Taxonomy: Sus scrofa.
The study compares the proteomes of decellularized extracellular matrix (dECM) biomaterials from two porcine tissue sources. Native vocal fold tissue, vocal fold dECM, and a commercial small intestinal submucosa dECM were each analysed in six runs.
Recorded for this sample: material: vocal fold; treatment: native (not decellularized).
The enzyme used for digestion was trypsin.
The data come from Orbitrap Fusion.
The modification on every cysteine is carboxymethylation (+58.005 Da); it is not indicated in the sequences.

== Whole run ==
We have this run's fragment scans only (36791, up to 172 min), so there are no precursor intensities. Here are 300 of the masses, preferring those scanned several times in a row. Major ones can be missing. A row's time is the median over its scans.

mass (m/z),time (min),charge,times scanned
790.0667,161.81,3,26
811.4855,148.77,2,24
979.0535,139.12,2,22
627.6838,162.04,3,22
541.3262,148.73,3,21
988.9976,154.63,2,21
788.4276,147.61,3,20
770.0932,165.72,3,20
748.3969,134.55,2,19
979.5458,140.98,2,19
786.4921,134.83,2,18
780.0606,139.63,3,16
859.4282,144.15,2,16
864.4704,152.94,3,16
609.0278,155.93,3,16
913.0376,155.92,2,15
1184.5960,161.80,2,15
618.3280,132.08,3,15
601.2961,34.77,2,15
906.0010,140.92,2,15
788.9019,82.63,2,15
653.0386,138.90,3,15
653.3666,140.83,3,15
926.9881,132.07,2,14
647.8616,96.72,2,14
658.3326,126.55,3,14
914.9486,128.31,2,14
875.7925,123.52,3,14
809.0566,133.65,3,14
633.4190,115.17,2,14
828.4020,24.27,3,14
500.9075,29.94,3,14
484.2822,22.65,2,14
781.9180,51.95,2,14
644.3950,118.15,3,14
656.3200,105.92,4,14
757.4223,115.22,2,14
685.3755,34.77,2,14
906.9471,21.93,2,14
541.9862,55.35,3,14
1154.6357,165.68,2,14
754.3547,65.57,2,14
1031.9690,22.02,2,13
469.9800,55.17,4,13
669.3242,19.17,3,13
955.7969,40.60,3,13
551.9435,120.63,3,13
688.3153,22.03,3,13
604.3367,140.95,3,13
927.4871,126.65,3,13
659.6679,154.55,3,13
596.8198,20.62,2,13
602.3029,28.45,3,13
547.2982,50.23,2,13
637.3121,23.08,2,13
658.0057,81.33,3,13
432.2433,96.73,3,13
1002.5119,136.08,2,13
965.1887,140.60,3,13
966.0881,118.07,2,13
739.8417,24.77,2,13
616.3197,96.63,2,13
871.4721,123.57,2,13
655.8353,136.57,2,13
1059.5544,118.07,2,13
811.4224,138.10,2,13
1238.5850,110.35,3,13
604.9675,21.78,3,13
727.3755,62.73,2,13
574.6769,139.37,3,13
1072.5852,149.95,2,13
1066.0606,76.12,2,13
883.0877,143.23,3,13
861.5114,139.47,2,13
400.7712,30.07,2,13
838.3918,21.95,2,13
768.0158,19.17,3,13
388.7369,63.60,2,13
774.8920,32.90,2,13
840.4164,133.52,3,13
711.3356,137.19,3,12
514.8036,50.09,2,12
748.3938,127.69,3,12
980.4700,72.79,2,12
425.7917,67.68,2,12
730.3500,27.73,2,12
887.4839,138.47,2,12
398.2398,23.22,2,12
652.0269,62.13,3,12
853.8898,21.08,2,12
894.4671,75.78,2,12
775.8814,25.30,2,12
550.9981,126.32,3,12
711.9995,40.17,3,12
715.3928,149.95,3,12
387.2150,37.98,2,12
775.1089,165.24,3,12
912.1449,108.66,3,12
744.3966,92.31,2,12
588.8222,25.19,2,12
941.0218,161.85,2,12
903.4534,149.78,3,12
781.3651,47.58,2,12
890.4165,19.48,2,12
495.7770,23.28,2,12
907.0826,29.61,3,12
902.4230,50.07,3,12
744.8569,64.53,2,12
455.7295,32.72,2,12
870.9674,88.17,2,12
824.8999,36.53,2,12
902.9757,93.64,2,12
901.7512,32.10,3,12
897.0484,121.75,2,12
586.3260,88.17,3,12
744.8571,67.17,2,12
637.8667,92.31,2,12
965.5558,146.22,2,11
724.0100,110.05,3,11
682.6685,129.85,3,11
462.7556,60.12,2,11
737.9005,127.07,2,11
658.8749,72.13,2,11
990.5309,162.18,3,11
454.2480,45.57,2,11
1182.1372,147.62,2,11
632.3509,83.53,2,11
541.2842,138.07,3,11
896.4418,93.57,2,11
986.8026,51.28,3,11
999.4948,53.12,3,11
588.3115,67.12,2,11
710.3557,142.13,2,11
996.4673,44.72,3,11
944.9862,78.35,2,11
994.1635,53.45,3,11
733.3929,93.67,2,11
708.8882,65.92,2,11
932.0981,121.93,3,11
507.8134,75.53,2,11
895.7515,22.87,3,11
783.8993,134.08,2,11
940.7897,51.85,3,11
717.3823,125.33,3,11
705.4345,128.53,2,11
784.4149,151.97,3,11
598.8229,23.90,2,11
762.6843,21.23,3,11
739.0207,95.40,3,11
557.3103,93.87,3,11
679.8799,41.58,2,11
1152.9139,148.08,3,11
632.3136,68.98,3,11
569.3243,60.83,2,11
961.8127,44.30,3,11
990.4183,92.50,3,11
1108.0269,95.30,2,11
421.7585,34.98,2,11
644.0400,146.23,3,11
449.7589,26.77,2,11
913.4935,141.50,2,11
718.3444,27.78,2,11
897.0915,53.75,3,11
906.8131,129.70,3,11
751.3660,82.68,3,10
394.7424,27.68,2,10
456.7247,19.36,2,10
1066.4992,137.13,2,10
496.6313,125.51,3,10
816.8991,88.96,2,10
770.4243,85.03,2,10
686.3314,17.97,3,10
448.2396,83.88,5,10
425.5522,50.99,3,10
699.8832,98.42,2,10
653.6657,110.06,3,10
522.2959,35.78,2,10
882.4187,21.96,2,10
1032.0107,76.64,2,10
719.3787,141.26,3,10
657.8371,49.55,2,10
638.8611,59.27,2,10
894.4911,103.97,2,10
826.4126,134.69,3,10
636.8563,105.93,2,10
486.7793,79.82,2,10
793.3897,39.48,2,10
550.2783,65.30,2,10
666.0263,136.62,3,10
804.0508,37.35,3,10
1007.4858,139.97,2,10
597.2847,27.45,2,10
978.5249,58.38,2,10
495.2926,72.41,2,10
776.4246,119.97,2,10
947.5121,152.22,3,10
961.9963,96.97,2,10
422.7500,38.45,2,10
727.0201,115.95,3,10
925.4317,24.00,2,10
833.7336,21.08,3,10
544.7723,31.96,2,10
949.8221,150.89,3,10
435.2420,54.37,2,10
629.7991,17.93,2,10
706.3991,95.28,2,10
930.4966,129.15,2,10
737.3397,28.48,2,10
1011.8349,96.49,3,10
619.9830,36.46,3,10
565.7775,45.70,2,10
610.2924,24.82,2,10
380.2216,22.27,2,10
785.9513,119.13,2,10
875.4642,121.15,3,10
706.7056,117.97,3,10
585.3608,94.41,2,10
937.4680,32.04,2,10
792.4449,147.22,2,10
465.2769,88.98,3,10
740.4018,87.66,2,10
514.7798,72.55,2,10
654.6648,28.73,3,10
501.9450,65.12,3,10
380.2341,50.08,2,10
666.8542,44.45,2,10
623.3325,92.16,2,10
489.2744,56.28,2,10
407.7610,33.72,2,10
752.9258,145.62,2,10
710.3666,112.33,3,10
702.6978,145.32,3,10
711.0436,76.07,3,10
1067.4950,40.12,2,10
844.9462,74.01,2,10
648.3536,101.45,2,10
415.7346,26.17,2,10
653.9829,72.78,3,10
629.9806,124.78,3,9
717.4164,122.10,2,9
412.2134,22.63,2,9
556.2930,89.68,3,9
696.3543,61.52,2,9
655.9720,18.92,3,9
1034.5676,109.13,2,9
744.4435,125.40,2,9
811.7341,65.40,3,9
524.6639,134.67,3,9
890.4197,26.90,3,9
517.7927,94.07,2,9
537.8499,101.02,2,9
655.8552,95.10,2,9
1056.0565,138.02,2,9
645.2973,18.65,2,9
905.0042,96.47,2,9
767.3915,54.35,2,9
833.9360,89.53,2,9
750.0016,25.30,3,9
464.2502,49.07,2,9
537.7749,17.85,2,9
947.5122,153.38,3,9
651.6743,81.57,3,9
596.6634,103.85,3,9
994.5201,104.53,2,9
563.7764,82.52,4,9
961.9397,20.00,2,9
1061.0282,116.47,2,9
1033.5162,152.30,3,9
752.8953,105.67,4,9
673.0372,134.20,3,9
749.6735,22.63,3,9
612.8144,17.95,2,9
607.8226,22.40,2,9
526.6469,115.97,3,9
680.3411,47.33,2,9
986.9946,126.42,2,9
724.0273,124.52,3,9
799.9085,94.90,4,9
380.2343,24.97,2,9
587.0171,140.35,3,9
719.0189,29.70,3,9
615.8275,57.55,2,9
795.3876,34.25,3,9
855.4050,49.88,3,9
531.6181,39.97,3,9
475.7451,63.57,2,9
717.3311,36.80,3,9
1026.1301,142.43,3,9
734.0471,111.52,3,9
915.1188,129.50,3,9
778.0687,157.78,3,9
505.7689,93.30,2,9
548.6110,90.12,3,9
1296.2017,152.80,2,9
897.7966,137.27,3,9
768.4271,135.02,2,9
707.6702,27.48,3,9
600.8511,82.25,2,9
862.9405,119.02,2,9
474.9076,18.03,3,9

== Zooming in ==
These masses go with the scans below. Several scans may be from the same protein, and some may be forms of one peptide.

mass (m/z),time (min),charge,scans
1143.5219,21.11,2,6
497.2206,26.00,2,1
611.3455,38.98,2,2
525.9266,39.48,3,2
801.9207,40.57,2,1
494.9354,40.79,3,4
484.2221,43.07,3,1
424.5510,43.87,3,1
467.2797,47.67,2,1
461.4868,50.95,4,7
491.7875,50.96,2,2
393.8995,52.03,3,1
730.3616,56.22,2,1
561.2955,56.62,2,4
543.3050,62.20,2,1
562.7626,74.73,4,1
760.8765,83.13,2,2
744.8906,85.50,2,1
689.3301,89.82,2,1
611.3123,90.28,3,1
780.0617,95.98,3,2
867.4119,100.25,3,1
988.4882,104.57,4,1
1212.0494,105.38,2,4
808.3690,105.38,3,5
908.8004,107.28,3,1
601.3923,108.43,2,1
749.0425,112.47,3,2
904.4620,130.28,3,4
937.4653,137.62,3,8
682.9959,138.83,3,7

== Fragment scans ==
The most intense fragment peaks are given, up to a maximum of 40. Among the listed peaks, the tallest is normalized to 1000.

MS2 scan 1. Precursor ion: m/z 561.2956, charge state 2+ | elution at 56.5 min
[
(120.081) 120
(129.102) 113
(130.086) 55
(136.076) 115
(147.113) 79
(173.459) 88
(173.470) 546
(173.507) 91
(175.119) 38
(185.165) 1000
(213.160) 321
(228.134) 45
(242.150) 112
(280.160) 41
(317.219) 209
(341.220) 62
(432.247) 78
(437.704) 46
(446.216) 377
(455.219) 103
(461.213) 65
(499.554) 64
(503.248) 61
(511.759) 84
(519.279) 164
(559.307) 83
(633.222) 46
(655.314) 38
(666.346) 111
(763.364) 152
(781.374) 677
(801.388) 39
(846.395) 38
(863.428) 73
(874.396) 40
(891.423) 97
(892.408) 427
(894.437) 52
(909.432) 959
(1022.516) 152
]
Shortlist: {"VLQS[Formyl]FSDGLK": "fairly confident, 90%"}
Source protein: Hemoglobin subunit beta (HBB, P02067) (or a close relative)
Peaks accounted for: 147.11 [y1], 317.22 [y3], 432.25 [y4], 519.28 [y5], 666.35 [y6], 781.37 [y7], 909.43 [y8], 455.22 [y8++], 1022.52 [y9], 511.76 [y9++], 213.16 [b2], 341.22 [b3], 129.10 [y1-H2O], 130.09 [y1-NH3], 763.36 [y7-H2O], 891.42 [y8-H2O], 892.41 [y8-NH3], 446.22 [y8-H2O++], 503.25 [y9-NH3++], 185.17 [a2], 242.15 [LQ internal], 120.08 [imm. F]

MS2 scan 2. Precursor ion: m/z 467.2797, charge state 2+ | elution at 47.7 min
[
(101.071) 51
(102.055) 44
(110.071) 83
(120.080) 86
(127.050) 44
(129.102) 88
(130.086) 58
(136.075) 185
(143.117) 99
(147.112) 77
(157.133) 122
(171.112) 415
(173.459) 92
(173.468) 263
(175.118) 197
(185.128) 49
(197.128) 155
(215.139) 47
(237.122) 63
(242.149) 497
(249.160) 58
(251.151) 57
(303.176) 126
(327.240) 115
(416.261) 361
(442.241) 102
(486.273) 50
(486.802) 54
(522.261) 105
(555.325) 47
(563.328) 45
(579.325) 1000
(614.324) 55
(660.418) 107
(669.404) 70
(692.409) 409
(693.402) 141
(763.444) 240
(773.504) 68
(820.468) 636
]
Shortlist: {"LGALYIQR": "confident, 99%"}
Source protein: Complement factor I (A0A4X1UZG4)
Peaks accounted for: 175.12 [y1], 303.18 [y2], 416.26 [y3], 579.33 [y4], 692.41 [y5], 763.44 [y6], 820.47 [y7], 171.11 [b2], 242.15 [b3], 143.12 [a2], 157.13 [AL-CO internal], 185.13 [AL internal], 101.07 [imm. Q], 136.08 [imm. Y]

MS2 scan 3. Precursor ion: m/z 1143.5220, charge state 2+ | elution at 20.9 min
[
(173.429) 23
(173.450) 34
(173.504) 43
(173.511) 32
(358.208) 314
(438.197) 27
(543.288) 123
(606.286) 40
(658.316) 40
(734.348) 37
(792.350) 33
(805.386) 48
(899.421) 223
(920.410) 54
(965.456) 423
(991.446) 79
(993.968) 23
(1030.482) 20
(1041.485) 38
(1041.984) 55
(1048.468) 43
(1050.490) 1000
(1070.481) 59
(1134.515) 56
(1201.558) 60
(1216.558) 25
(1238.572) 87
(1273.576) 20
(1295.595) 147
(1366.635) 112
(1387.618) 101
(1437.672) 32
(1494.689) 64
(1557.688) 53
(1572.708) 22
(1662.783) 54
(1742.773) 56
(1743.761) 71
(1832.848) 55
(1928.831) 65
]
Shortlist: none found

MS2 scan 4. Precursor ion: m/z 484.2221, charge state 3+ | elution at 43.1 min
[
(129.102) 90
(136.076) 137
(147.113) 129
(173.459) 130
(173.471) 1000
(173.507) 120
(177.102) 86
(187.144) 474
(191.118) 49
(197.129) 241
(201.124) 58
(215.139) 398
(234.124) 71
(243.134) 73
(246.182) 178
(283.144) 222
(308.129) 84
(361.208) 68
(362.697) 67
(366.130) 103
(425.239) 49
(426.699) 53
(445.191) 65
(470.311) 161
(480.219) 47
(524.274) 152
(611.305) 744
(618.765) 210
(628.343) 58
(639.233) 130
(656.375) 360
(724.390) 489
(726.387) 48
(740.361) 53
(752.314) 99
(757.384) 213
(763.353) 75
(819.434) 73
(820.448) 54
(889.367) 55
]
Shortlist: {"TIFAEHISDECK": "confident, 99%"}
Source protein: Large ribosomal subunit protein uL3 (RPL3, Q29293)
Peaks accounted for: 147.11 [y1], 308.13 [y2], 639.23 [y5], 752.31 [y6], 889.37 [y7], 445.19 [y7++], 618.77 [y10++], 215.14 [b2], 129.10 [y1-H2O], 197.13 [b2-H2O], 187.14 [a2]

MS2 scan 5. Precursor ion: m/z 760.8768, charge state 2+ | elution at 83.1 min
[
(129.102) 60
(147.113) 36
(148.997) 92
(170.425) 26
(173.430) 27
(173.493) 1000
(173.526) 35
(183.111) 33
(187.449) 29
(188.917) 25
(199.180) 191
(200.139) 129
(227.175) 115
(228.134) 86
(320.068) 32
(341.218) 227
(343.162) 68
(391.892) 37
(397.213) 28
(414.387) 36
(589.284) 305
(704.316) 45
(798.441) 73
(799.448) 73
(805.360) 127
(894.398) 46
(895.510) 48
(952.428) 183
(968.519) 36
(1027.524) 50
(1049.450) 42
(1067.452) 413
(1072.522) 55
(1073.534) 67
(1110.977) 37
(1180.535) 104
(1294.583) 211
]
Shortlist: {"LINIDFTDPEESK": "confident, 99%"}
Source protein: Prolyl endopeptidase (PREP, P23687)
Peaks accounted for: 147.11 [y1], 589.28 [y5], 704.32 [y6], 805.36 [y7], 952.43 [y8], 1067.45 [y9], 1180.54 [y10], 1294.58 [y11], 227.18 [b2], 341.22 [b3], 129.10 [y1-H2O], 1049.45 [y9-H2O], 199.18 [a2], 200.14 [IN-CO internal], 228.13 [IN internal], 343.16 [NID internal]

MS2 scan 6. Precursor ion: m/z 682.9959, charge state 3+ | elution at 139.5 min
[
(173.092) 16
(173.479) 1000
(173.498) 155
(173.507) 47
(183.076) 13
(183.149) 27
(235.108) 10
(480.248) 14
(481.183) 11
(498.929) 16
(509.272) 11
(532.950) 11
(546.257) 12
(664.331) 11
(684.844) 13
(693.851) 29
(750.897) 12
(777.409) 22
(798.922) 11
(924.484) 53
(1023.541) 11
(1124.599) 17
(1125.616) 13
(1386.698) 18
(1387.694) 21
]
Shortlist: none found

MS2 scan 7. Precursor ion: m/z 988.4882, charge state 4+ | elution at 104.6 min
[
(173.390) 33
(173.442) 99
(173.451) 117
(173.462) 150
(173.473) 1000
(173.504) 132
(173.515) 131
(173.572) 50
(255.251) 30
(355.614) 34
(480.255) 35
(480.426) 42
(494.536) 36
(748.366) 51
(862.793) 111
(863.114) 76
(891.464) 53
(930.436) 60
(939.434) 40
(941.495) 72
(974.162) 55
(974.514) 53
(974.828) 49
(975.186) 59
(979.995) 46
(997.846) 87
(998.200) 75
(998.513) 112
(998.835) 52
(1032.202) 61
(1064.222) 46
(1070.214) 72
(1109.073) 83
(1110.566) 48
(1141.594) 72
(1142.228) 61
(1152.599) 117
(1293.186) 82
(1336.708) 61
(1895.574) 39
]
Shortlist: {"EVDWSQNTATFSPAISPTHPGEGLVLRPLCTADLNR": "tentative, 60%"}
Source protein: Glucosamine 6-phosphate N-acetyltransferase (A0A480V697), if the peptide is right
Peaks accounted for: 941.50 [y17++], 1109.07 [y20++], 1152.60 [y21++], 1293.19 [y24++], 1336.71 [y25++], 891.46 [y25+++], 974.16 [y27+++], 997.85 [y28+++]

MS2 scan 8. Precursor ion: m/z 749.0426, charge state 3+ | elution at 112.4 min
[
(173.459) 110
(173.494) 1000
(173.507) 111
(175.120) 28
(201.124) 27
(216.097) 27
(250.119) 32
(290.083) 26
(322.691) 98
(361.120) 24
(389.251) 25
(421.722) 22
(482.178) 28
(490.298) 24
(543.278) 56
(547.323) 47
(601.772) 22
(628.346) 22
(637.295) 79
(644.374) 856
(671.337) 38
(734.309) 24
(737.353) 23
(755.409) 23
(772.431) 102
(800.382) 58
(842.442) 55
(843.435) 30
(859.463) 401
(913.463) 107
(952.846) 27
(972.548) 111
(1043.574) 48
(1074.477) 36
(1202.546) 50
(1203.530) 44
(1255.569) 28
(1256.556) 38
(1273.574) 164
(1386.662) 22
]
Shortlist: {"LGDSGIQELCQALSQPGTTLR": "confident, 99%"}
Source protein: Ribonuclease inhibitor (RNH1, P10775)
Peaks accounted for: 175.12 [y1], 389.25 [y3], 490.30 [y4], 547.32 [y5], 644.37 [y6], 322.69 [y6++], 772.43 [y7], 859.46 [y8], 972.55 [y9], 543.28 [b6], 671.34 [b7], 800.38 [b8], 913.46 [b9], 1074.48 [b10], 1202.55 [b11], 1273.57 [b12], 1386.66 [b13], 755.41 [y7-NH3], 842.44 [y8-NH3], 421.72 [y8-NH3++], 1255.57 [b12-H2O], 1256.56 [b12-NH3], 201.12 [LS internal], 216.10 [SQ internal], 290.08 [CQ internal], 361.12 [CQA internal]

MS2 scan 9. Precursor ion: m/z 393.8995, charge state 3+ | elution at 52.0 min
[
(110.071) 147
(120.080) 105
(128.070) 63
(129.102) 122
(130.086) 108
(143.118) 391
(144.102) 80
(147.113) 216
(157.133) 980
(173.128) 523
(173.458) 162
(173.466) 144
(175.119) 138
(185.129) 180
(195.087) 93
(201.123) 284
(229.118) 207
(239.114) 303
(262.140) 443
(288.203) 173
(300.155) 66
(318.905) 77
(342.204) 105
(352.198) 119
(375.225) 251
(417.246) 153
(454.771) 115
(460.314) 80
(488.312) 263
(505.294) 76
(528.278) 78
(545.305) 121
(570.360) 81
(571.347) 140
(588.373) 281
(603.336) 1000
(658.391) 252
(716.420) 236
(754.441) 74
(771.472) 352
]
Shortlist: {"AVTHLLQELR": "confident, 99%"}
Source protein: Dystrophin (DMD, Q5GN48)
Peaks accounted for: 175.12 [y1], 288.20 [y2], 417.25 [y3], 545.31 [y4], 658.39 [y5], 771.47 [y6], 454.77 [y7++], 505.29 [y8++], 528.28 [y4-NH3], 754.44 [y6-NH3], 143.12 [a2], 352.20 [THL internal], 110.07 [imm. H]

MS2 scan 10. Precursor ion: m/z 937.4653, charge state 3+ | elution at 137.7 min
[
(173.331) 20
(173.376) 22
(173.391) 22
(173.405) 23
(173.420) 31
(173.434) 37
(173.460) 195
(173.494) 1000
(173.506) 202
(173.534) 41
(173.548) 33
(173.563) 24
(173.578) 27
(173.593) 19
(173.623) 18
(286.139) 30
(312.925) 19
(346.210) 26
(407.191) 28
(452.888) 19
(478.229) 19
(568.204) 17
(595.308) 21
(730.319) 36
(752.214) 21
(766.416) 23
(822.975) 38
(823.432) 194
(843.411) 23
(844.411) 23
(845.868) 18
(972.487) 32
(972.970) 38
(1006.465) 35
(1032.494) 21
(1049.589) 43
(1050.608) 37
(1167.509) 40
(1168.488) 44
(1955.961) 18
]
Shortlist: {"DGILSDEIYCPPETAVLLGSYAVQAK": "fairly confident, 90%"}
Source protein: Ezrin (A0A480UUL9)
Peaks accounted for: 346.21 [y3], 766.42 [y7], 823.43 [y8], 1049.59 [y10], 286.14 [b3], 730.32 [b7], 843.41 [b8], 1006.47 [b9], 1167.51 [b10], 844.41 [b8 iso1]

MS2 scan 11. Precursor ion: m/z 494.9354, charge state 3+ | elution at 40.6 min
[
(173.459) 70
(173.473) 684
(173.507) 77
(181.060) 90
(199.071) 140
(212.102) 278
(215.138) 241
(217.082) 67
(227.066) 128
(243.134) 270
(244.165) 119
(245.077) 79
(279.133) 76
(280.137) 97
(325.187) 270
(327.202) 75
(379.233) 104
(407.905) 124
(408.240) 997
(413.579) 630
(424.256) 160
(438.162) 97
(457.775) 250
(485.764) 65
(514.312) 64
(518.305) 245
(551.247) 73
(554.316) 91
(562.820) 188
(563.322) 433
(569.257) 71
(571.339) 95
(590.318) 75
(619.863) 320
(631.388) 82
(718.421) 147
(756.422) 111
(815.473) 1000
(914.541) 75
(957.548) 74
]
Shortlist: {"EDPNLVPSITNKR": "confident, 99%"}
Source protein: Cytochrome c oxidase subunit 5B, mitochondrial (COX5B, Q5S3G4)
Peaks accounted for: 518.31 [y4], 631.39 [y5], 718.42 [y6], 815.47 [y7], 408.24 [y7++], 914.54 [y8], 457.78 [y8++], 514.31 [y9++], 571.34 [y10++], 619.86 [y11++], 413.58 [y11+++], 245.08 [b2], 569.26 [b5], 562.82 [y10-NH3++], 227.07 [b2-H2O], 438.16 [b4-H2O], 551.25 [b5-H2O], 217.08 [a2], 212.10 [PN internal], 215.14 [IT internal], 325.19 [PNL internal], 327.20 [NLV internal], 424.26 [PNLV internal]

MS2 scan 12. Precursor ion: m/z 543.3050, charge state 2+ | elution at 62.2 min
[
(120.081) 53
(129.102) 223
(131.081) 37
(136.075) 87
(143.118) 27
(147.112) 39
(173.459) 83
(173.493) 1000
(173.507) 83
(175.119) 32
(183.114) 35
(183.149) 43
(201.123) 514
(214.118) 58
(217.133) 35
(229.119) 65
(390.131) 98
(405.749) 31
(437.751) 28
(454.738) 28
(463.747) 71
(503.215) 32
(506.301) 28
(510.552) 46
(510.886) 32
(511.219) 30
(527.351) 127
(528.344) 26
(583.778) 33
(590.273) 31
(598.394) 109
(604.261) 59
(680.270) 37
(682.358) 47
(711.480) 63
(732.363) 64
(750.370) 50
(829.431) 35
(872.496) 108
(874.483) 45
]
Shortlist: {"VNCLAPGLIK": "fairly confident, 90%"}
Source protein: Dehydrogenase/reductase SDR family member 4 (DHRS4, Q8WNV7)
Peaks accounted for: 147.11 [y1], 527.35 [y5], 598.39 [y6], 711.48 [y7], 872.50 [y8], 214.12 [b2], 129.10 [y1-H2O]

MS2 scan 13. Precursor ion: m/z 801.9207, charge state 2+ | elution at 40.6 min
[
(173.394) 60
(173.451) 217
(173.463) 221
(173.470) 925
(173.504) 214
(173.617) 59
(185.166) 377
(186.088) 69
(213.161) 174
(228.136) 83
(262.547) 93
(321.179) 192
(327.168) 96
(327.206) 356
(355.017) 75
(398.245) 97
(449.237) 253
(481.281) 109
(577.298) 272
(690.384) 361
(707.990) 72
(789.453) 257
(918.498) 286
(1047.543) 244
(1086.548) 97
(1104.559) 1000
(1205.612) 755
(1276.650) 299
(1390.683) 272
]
Shortlist: {"VLNATGEEVIQQSSK": "confident, 99%"}
Source protein: Dystrophin (DMD, Q5GN48)
Peaks accounted for: 321.18 [y3], 449.24 [y4], 577.30 [y5], 690.38 [y6], 789.45 [y7], 918.50 [y8], 1047.54 [y9], 1104.56 [y10], 1205.61 [y11], 1276.65 [y12], 1390.68 [y13], 213.16 [b2], 327.21 [b3], 398.25 [b4], 1086.55 [y10-H2O], 481.28 [b5-H2O], 185.17 [a2], 186.09 [NA internal], 228.14 [LN internal]

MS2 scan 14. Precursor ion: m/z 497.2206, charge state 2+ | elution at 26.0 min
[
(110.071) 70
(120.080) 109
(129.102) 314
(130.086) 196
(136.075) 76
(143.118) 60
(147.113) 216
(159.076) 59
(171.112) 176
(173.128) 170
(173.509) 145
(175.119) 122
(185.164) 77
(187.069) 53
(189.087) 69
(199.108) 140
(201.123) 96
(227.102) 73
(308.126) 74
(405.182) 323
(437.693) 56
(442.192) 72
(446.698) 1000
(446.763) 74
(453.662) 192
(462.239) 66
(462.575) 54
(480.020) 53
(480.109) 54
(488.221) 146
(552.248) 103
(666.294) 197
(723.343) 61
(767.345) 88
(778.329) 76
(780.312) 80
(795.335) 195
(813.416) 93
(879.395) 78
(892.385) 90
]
Shortlist: {"TPENFPCK": "confident, 99%"}
Source protein: Plasminogen (PLG, P06867)
Peaks accounted for: 147.11 [y1], 308.13 [y2], 405.18 [y3], 552.25 [y4], 666.29 [y5], 795.34 [y6], 892.39 [y7], 446.70 [y7++], 199.11 [b2], 442.19 [b4], 129.10 [y1-H2O], 130.09 [y1-NH3], 437.69 [y7-H2O++], 171.11 [a2], 488.22 [p-H2O++], 227.10 [PE internal], 120.08 [imm. F]

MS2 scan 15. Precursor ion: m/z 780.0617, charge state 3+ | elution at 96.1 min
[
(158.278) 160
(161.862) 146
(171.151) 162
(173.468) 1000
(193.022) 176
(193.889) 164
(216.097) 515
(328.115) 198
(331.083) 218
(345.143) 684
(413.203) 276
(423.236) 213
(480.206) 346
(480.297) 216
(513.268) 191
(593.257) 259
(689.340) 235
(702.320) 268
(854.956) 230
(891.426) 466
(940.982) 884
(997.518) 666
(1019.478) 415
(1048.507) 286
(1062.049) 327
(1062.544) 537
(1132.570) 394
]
Shortlist: {"TNELGDAGVHLVLQGLQSPTCK": "fairly confident, 90%"}
Source protein: Ribonuclease inhibitor (RNH1, P10775)
Peaks accounted for: 593.26 [y5], 891.43 [y8], 1019.48 [y9], 1132.57 [y10], 854.96 [y16++], 940.98 [y18++], 997.52 [y19++], 1062.05 [y20++], 216.10 [b2], 345.14 [b3], 328.12 [b3-NH3], 1062.54 [y20++ iso1]

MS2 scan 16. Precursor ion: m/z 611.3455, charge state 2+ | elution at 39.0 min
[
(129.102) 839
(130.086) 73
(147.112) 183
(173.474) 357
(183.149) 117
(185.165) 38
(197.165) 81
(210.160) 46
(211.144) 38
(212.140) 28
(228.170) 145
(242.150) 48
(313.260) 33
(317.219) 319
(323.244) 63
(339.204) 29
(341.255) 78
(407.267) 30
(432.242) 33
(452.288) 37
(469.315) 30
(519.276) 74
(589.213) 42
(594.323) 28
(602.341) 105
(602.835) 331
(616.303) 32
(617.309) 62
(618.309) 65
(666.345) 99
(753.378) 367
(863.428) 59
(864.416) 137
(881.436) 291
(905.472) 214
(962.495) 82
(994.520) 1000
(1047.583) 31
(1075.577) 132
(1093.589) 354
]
Against scan 1, this peptide measures about 100.10 Da heavier. Recurring here: scan 1's y1, y3, y4, y5 and y6.
Shortlist: {"KVLQSFSDGLK": "confident, 99%"}
Source protein: Hemoglobin subunit beta (HBB, P02067) (or a close relative)
Peaks accounted for: 147.11 [y1], 317.22 [y3], 432.24 [y4], 519.28 [y5], 666.35 [y6], 753.38 [y7], 881.44 [y8], 994.52 [y9], 1093.59 [y10], 228.17 [b2], 341.26 [b3], 469.32 [b4], 905.47 [b8], 962.50 [b9], 1075.58 [b10], 129.10 [y1-H2O], 130.09 [y1-NH3], 863.43 [y8-H2O], 864.42 [y8-NH3], 210.16 [b2-H2O], 211.14 [b2-NH3], 323.24 [b3-H2O], 452.29 [b4-NH3], 313.26 [a3], 1047.58 [a10], 602.34 [p-H2O++], 602.84 [p-NH3++], 242.15 [LQ internal]

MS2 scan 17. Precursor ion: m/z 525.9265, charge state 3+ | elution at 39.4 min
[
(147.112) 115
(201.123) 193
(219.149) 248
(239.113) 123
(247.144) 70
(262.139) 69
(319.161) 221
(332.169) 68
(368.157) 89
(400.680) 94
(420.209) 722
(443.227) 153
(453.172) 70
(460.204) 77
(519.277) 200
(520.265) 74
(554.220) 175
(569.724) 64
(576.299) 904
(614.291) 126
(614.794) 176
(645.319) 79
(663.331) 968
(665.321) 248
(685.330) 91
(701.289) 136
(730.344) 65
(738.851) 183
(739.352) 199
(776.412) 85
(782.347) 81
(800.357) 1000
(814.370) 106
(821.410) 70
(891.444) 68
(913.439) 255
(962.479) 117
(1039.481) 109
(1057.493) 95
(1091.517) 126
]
Shortlist: {"VFTHEADLSGVTGDK": "confident, 99%"}
Source protein: Serpin domain-containing protein (LOC106504545, F1SCC9)
Peaks accounted for: 147.11 [y1], 262.14 [y2], 319.16 [y3], 420.21 [y4], 519.28 [y5], 576.30 [y6], 663.33 [y7], 332.17 [y7++], 776.41 [y8], 891.44 [y9], 962.48 [y10], 1091.52 [y11], 614.79 [y12++], 665.32 [y13++], 738.85 [y14++], 247.14 [b2], 614.29 [b5], 685.33 [b6], 800.36 [b7], 400.68 [b7++], 913.44 [b8], 1057.49 [b10], 645.32 [y7-H2O], 730.34 [y14-NH3++], 782.35 [b7-H2O], 1039.48 [b10-H2O], 219.15 [a2], 201.12 [LS internal], 239.11 [TH internal], 368.16 [THE internal], 453.17 [HEAD internal], 739.35 [y14++ iso1]

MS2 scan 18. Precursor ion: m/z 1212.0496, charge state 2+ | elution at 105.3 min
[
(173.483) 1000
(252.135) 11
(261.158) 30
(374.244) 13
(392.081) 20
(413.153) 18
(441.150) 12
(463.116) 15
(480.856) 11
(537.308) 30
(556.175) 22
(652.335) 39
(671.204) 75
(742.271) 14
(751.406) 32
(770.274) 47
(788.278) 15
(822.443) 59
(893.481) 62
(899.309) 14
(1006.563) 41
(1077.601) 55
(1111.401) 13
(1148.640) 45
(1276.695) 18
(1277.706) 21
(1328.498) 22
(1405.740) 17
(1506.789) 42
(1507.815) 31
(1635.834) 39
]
Shortlist: {"EPACDDVETEQAALAAVDYINK": "confident, 99%"}
Source protein: Alpha-2-HS-glycoprotein (AHSG, P29700)
Peaks accounted for: 261.16 [y2], 374.24 [y3], 537.31 [y4], 652.34 [y5], 751.41 [y6], 822.44 [y7], 893.48 [y8], 1006.56 [y9], 1077.60 [y10], 1148.64 [y11], 1276.70 [y12], 1405.74 [y13], 1506.79 [y14], 1635.83 [y15], 788.28 [b7], 441.15 [b4-H2O], 556.18 [b5-H2O], 671.20 [b6-H2O], 770.27 [b7-H2O], 899.31 [b8-H2O], 1328.50 [b12-H2O], 392.08 [CDD internal], 463.12 [ACDD internal], 1277.71 [y12 iso1]

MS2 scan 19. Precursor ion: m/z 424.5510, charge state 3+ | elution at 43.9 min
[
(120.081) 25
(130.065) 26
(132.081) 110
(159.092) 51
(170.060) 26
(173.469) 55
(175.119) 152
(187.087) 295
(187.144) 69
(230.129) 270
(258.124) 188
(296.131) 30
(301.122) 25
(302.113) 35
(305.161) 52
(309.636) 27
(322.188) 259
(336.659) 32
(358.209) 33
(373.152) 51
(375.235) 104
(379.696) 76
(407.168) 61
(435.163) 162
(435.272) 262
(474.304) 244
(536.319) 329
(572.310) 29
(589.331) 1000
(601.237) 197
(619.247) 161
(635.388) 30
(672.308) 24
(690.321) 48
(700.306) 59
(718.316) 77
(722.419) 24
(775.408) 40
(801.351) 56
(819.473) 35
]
Shortlist: {"EGEHPSVTLFR": "confident, 99%"}
Source protein: Aminoacylase-1 (ACY1, P37111)
Peaks accounted for: 175.12 [y1], 322.19 [y2], 435.27 [y3], 536.32 [y4], 635.39 [y5], 722.42 [y6], 819.47 [y7], 305.16 [y2-NH3], 435.16 [b4-H2O], 619.25 [b6-H2O], 718.32 [b7-H2O], 120.08 [imm. F]
Likely interfering peptide: AWDVTVR/2 at m/z 423.73, with 258.12 [b2], 373.15 [b3], 375.24 [y3], 474.30 [y4], 589.33 [y5], 775.41 [y6]

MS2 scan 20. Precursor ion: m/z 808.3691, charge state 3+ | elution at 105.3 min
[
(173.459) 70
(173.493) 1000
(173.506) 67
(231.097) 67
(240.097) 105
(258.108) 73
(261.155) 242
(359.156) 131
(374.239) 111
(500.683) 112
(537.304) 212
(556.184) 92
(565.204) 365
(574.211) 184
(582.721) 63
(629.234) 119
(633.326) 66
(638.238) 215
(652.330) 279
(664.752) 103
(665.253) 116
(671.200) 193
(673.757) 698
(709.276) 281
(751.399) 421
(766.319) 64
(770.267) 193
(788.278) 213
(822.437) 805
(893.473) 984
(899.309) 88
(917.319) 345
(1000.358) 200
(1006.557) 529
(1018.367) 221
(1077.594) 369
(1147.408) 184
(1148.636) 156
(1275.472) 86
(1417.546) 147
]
The same neutral mass as scan 18, in a different charge state and at about the same time. The peaks in common include that scan's y4, y5, y6, y7, y8, y9, y10 and y11.
Shortlist: {"EPACDDVETEQAALAAVDYINK": "leaning, 70%", "PEACDDVETEQAALAAVDYINK": "doubtful, 25%"}
Source protein: Alpha-2-HS-glycoprotein (AHSG, P29700), if the peptide is right
Fragments explained for the leading candidate: 261.16 [y2], 374.24 [y3], 537.30 [y4], 652.33 [y5], 751.40 [y6], 822.44 [y7], 893.47 [y8], 1006.56 [y9], 1077.59 [y10], 1148.64 [y11], 788.28 [b7], 917.32 [b8], 1018.37 [b9], 1147.41 [b10], 1275.47 [b11], 1417.55 [b13], 671.20 [b6-H2O], 770.27 [b7-H2O], 899.31 [b8-H2O], 1000.36 [b9-H2O], 231.10 [ET internal], 240.10 [EQ-H2O internal], 258.11 [EQ internal], 359.16 [TEQ internal]

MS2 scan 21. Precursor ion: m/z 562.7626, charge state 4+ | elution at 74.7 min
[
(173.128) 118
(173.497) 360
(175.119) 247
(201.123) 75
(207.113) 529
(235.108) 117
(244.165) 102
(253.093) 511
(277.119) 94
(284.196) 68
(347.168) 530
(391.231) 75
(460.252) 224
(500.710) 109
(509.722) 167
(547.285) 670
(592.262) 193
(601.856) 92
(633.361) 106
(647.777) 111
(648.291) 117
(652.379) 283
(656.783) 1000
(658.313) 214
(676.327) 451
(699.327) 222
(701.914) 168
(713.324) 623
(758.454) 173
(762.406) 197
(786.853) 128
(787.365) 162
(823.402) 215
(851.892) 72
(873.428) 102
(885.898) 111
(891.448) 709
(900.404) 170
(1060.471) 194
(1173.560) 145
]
Shortlist: {"DHPDLQGHPADEIFESIGDR": "confident, 99%"}
Source protein: Lectin, mannose binding 1 (LMAN1, F1SMS8)
Peaks accounted for: 175.12 [y1], 347.17 [y3], 460.25 [y4], 547.29 [y5], 676.33 [y6], 823.40 [y7], 253.09 [b2], 900.40 [b8], 592.26 [b11++], 656.78 [b12++], 713.32 [b13++], 786.85 [b14++], 658.31 [y6-H2O], 647.78 [b12-H2O++], 885.90 [b16-H2O++], 173.13 [SI-CO internal], 201.12 [SI internal], 277.12 [FE internal]

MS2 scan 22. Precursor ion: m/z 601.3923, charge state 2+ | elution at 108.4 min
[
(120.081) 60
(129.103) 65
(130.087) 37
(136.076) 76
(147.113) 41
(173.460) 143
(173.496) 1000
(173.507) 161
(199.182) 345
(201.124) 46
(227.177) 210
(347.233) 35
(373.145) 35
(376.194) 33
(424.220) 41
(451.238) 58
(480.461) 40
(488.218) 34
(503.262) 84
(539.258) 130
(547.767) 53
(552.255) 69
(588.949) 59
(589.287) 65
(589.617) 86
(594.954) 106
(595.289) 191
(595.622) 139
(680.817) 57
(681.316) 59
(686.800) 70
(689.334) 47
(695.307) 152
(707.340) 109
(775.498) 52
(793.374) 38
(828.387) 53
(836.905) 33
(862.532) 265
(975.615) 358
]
Shortlist: {"LLLSTLTLLSK": "confident, 99%"}
Source protein: Glucosamine 6-phosphate N-acetyltransferase (A0A480V697)
Peaks accounted for: 147.11 [y1], 347.23 [y3], 775.50 [y7], 862.53 [y8], 975.62 [y9], 227.18 [b2], 129.10 [y1-H2O], 130.09 [y1-NH3], 199.18 [a2]

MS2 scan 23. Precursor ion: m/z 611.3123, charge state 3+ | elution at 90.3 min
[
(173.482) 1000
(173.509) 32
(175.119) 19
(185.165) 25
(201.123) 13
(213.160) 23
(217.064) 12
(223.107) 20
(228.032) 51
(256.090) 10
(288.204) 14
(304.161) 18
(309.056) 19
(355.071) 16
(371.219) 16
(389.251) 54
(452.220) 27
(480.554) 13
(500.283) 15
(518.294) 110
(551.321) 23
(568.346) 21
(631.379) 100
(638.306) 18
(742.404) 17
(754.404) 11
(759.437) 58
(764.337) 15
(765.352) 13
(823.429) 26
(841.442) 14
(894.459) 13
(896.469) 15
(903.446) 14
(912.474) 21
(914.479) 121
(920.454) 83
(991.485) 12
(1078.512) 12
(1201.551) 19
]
Shortlist: {"VLGQGLADSACQLETLR": "confident, 99%"}
Source protein: Ribonuclease inhibitor (RNH1, P10775)
Peaks accounted for: 175.12 [y1], 288.20 [y2], 389.25 [y3], 518.29 [y4], 631.38 [y5], 759.44 [y6], 920.45 [y7], 991.49 [y8], 1078.51 [y9], 213.16 [b2], 568.35 [b6], 754.40 [b8], 841.44 [b9], 912.47 [b10], 1201.55 [b12], 500.28 [y4-H2O], 742.40 [y6-NH3], 371.22 [y6-H2O++], 452.22 [y7-NH3++], 551.32 [b6-NH3], 823.43 [b9-H2O], 894.46 [b10-H2O], 185.17 [a2]

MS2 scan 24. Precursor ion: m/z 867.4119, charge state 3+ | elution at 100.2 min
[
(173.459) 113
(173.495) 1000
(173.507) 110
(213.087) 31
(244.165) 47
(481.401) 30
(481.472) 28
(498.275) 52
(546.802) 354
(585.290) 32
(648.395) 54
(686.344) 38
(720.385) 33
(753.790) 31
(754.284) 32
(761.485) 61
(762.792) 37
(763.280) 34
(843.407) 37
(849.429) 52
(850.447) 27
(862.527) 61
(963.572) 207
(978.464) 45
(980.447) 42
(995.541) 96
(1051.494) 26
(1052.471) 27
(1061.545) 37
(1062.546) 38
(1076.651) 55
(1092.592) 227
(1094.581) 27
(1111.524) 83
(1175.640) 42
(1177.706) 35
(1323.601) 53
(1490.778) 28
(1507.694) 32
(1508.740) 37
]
Shortlist: {"TFHETLNCCGSNTLTTLTTSVLK": "fairly confident, 90%"}
Source protein: CD81 molecule (A0A8D0YZF6)
Peaks accounted for: 648.40 [y6], 761.49 [y7], 862.53 [y8], 963.57 [y9], 1076.65 [y10], 1177.71 [y11], 843.41 [b7], 762.79 [b13++], 753.79 [b13-H2O++], 754.28 [b13-NH3++]

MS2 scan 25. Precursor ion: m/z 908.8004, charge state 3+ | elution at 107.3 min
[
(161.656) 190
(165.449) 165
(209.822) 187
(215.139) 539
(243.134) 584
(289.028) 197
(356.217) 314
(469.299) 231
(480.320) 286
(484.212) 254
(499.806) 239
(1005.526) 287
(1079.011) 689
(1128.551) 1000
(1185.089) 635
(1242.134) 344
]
Shortlist: {"EIILVDDASTEEYLKEPLEQYVK": "tentative, 60%"}
Source protein: Polypeptide N-acetylgalactosaminyltransferase (GALNT6, A0A4X1WDG8), if the peptide is right
Peaks accounted for: 1005.53 [y8], 1079.01 [y18++], 1128.55 [y19++], 1185.09 [y20++], 243.13 [b2], 356.22 [b3], 469.30 [b4], 215.14 [a2]

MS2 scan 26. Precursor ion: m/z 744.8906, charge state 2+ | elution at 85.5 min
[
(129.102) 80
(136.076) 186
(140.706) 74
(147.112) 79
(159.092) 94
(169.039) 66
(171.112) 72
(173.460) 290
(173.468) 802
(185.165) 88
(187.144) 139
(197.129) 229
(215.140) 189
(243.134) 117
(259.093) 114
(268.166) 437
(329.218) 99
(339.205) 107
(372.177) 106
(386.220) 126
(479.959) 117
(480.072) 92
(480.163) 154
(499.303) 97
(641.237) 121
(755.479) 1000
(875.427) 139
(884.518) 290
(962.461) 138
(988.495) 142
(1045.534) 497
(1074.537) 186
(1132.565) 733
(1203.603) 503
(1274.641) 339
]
Shortlist: {"LTAASCEPLASVLR": "fairly confident, 90%"}
Source protein: Ribonuclease inhibitor (RNH1, P10775)
Peaks accounted for: 755.48 [y7], 884.52 [y8], 1045.53 [y9], 1132.57 [y10], 1203.60 [y11], 1274.64 [y12], 215.14 [b2], 197.13 [b2-H2O], 268.17 [b3-H2O], 339.21 [b4-H2O], 187.14 [a2]

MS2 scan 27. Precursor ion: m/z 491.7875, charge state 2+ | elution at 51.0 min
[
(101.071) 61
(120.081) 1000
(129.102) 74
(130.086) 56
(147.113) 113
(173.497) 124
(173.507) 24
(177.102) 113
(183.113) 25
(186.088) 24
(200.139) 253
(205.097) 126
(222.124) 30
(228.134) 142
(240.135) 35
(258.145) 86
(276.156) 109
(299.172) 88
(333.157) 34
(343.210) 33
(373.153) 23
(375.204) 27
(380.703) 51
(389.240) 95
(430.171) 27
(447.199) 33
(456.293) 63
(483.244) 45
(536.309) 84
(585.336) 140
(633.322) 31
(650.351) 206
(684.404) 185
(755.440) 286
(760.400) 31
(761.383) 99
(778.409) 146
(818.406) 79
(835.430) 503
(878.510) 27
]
Shortlist: {"NLAVELAPR": "confident, 99%"}
Source protein: Dehydrogenase/reductase SDR family member 4 (DHRS4, Q8WNV7)
Peaks accounted for: 343.21 [y3], 456.29 [y4], 585.34 [y5], 684.40 [y6], 755.44 [y7], 228.13 [b2], 299.17 [b3], 200.14 [a2]
Likely interfering peptide: FGQNFLEK/2 at m/z 491.75, with 147.11 [y1], 205.10 [b2], 276.16 [y2], 333.16 [b3], 389.24 [y3], 447.20 [b4], 536.31 [y4], 650.35 [y5], 778.41 [y6], 835.43 [y7]

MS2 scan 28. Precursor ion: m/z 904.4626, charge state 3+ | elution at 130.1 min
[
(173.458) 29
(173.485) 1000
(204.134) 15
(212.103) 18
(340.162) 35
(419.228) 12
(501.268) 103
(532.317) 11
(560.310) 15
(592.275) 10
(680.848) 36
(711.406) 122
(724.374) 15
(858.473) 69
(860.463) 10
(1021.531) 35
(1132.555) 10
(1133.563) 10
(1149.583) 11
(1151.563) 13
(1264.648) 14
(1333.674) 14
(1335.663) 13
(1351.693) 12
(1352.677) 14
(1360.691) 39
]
Shortlist: {"LEGFLLGYGSNLSPNQYFPLPAEGK": "fairly confident, 90%"}
Source protein: ABI family member 3 binding protein (ABI3BP, A0A8D1C1Z1)
Peaks accounted for: 204.13 [y2], 501.27 [y5], 711.41 [y7], 858.47 [y8], 1021.53 [y9], 1149.58 [y10], 1360.69 [y12], 680.85 [y12++], 724.37 [y13++], 560.31 [b5], 1151.56 [b11], 1264.65 [b12], 1351.69 [b13], 1132.56 [y10-NH3], 1133.56 [b11-H2O], 1333.67 [b13-H2O], 532.32 [a5], 340.16 [PNQ internal]

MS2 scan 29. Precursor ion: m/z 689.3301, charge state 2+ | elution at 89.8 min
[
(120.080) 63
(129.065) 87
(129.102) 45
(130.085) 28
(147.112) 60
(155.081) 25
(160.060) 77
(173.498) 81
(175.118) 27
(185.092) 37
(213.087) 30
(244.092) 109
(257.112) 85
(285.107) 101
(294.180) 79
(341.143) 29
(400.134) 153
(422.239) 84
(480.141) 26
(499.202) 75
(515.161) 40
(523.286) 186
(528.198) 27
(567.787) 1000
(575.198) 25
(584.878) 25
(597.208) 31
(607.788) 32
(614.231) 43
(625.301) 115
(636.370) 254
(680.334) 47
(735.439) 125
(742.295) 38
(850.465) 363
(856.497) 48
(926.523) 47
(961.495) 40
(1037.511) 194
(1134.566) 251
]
Shortlist: unidentified

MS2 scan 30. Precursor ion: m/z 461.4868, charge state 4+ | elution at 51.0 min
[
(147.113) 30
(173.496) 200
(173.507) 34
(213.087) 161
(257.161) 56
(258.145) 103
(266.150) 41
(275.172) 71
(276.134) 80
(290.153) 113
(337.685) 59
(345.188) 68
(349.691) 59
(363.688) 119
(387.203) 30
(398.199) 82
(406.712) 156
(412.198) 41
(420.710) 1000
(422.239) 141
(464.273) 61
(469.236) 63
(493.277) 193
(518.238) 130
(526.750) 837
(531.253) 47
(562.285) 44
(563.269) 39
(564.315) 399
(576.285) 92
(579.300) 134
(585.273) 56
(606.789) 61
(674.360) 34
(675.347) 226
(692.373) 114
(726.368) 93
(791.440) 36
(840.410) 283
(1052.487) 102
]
Shortlist: {"RLGHDFNPDVQAAFQK": "confident, 99%"}
Source protein: Hemoglobin subunit beta (HBB, P02067) (or a close relative)
Peaks accounted for: 147.11 [y1], 275.17 [y2], 422.24 [y3], 493.28 [y4], 564.32 [y5], 692.37 [y6], 791.44 [y7], 464.27 [b4], 579.30 [b5], 290.15 [b5++], 726.37 [b6], 363.69 [b6++], 840.41 [b7], 420.71 [b7++], 469.24 [b8++], 1052.49 [b9], 526.75 [b9++], 576.29 [b10++], 257.16 [y2-H2O], 258.15 [y2-NH3], 675.35 [y6-NH3], 412.20 [b7-NH3++], 518.24 [b9-NH3++], 213.09 [PD internal], 276.13 [FQ internal]

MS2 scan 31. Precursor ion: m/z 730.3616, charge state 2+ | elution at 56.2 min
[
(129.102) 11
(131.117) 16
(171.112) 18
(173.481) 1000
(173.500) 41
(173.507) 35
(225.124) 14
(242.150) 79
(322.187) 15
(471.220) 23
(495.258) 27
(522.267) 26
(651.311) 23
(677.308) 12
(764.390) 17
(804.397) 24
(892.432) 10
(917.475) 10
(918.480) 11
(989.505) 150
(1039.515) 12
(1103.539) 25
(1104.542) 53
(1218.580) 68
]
Shortlist: {"LQNDPQLEAEFR": "confident, 99%"}
Source protein: Periplakin (PPL, F1RK90)
Peaks accounted for: 322.19 [y2], 522.27 [y4], 651.31 [y5], 764.39 [y6], 989.51 [y8], 495.26 [y8++], 1104.54 [y9], 1218.58 [y10], 242.15 [b2], 471.22 [b4], 225.12 [b2-NH3]

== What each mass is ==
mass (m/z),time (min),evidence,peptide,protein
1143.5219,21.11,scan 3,unknown,-
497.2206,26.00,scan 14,TPENFPCK,PLG
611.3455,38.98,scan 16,KVLQSFSDGLK,HBB (or a close relative)
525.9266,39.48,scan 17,VFTHEADLSGVTGDK,Serpin domain-containing protein (F1SCC9)
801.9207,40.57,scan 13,VLNATGEEVIQQSSK,DMD
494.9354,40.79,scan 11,EDPNLVPSITNKR,COX5B
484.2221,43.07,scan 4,TIFAEHISDECK,RPL3
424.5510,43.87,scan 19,EGEHPSVTLFR,ACY1
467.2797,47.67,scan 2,LGALYIQR,Complement factor I (A0A4X1UZG4)
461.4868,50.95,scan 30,RLGHDFNPDVQAAFQK,HBB (or a close relative)
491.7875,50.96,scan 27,NLAVELAPR,DHRS4
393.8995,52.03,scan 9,AVTHLLQELR,DMD
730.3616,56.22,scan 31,LQNDPQLEAEFR,PPL
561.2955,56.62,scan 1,VLQS[Formyl]FSDGLK,HBB (or a close relative)
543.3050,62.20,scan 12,VNCLAPGLIK,DHRS4
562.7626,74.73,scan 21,DHPDLQGHPADEIFESIGDR,LMAN1
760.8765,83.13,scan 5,LINIDFTDPEESK,PREP
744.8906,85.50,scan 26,LTAASCEPLASVLR,RNH1
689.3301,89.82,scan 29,unknown,-
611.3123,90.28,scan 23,VLGQGLADSACQLETLR,RNH1
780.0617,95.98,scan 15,TNELGDAGVHLVLQGLQSPTCK,RNH1
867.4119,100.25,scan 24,TFHETLNCCGSNTLTTLTTSVLK,CD81 molecule (A0A8D0YZF6)
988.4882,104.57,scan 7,EVDWSQNTATFSPAISPTHPGEGLVLRPLCTADLNR (uncertain),"Glucosamine 6-phosphate N-acetyltransferase (A0A480V697), if the peptide is right"
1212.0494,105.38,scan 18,EPACDDVETEQAALAAVDYINK,AHSG
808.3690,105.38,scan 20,EPACDDVETEQAALAAVDYINK (uncertain),"AHSG, if the peptide is right"
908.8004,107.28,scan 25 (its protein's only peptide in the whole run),EIILVDDASTEEYLKEPLEQYVK (uncertain),"GALNT6, if the peptide is right (rests on one peptide)"
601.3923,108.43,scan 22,LLLSTLTLLSK,Glucosamine 6-phosphate N-acetyltransferase (A0A480V697)
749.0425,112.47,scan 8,LGDSGIQELCQALSQPGTTLR,RNH1
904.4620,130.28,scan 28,LEGFLLGYGSNLSPNQYFPLPAEGK,ABI3BP
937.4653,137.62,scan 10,DGILSDEIYCPPETAVLLGSYAVQAK,Ezrin (A0A480UUL9)
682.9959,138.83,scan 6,unknown,-

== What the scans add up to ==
- Scans 1, 16 and 30: 3 peptides of Hemoglobin subunit beta (HBB, P02067). These scans cover residues 67-77 and 118-133 of its 147 residues. 1 of the peptides could also come from a close relative.
- Scans 8, 15, 23 and 26: 4 peptides of Ribonuclease inhibitor (RNH1, P10775). These scans cover residues 60-81, 149-162, 184-200 and 348-368 of its 456 residues.
- Scans 9 and 13: 2 peptides of Dystrophin (DMD, Q5GN48). These scans cover residues 2157-2171 and 2401-2410 of its 3674 residues.
- Scans 12 and 27: 2 peptides of Dehydrogenase/reductase SDR family member 4 (DHRS4, Q8WNV7). These scans cover residues 196-204 and 208-217 of its 279 residues.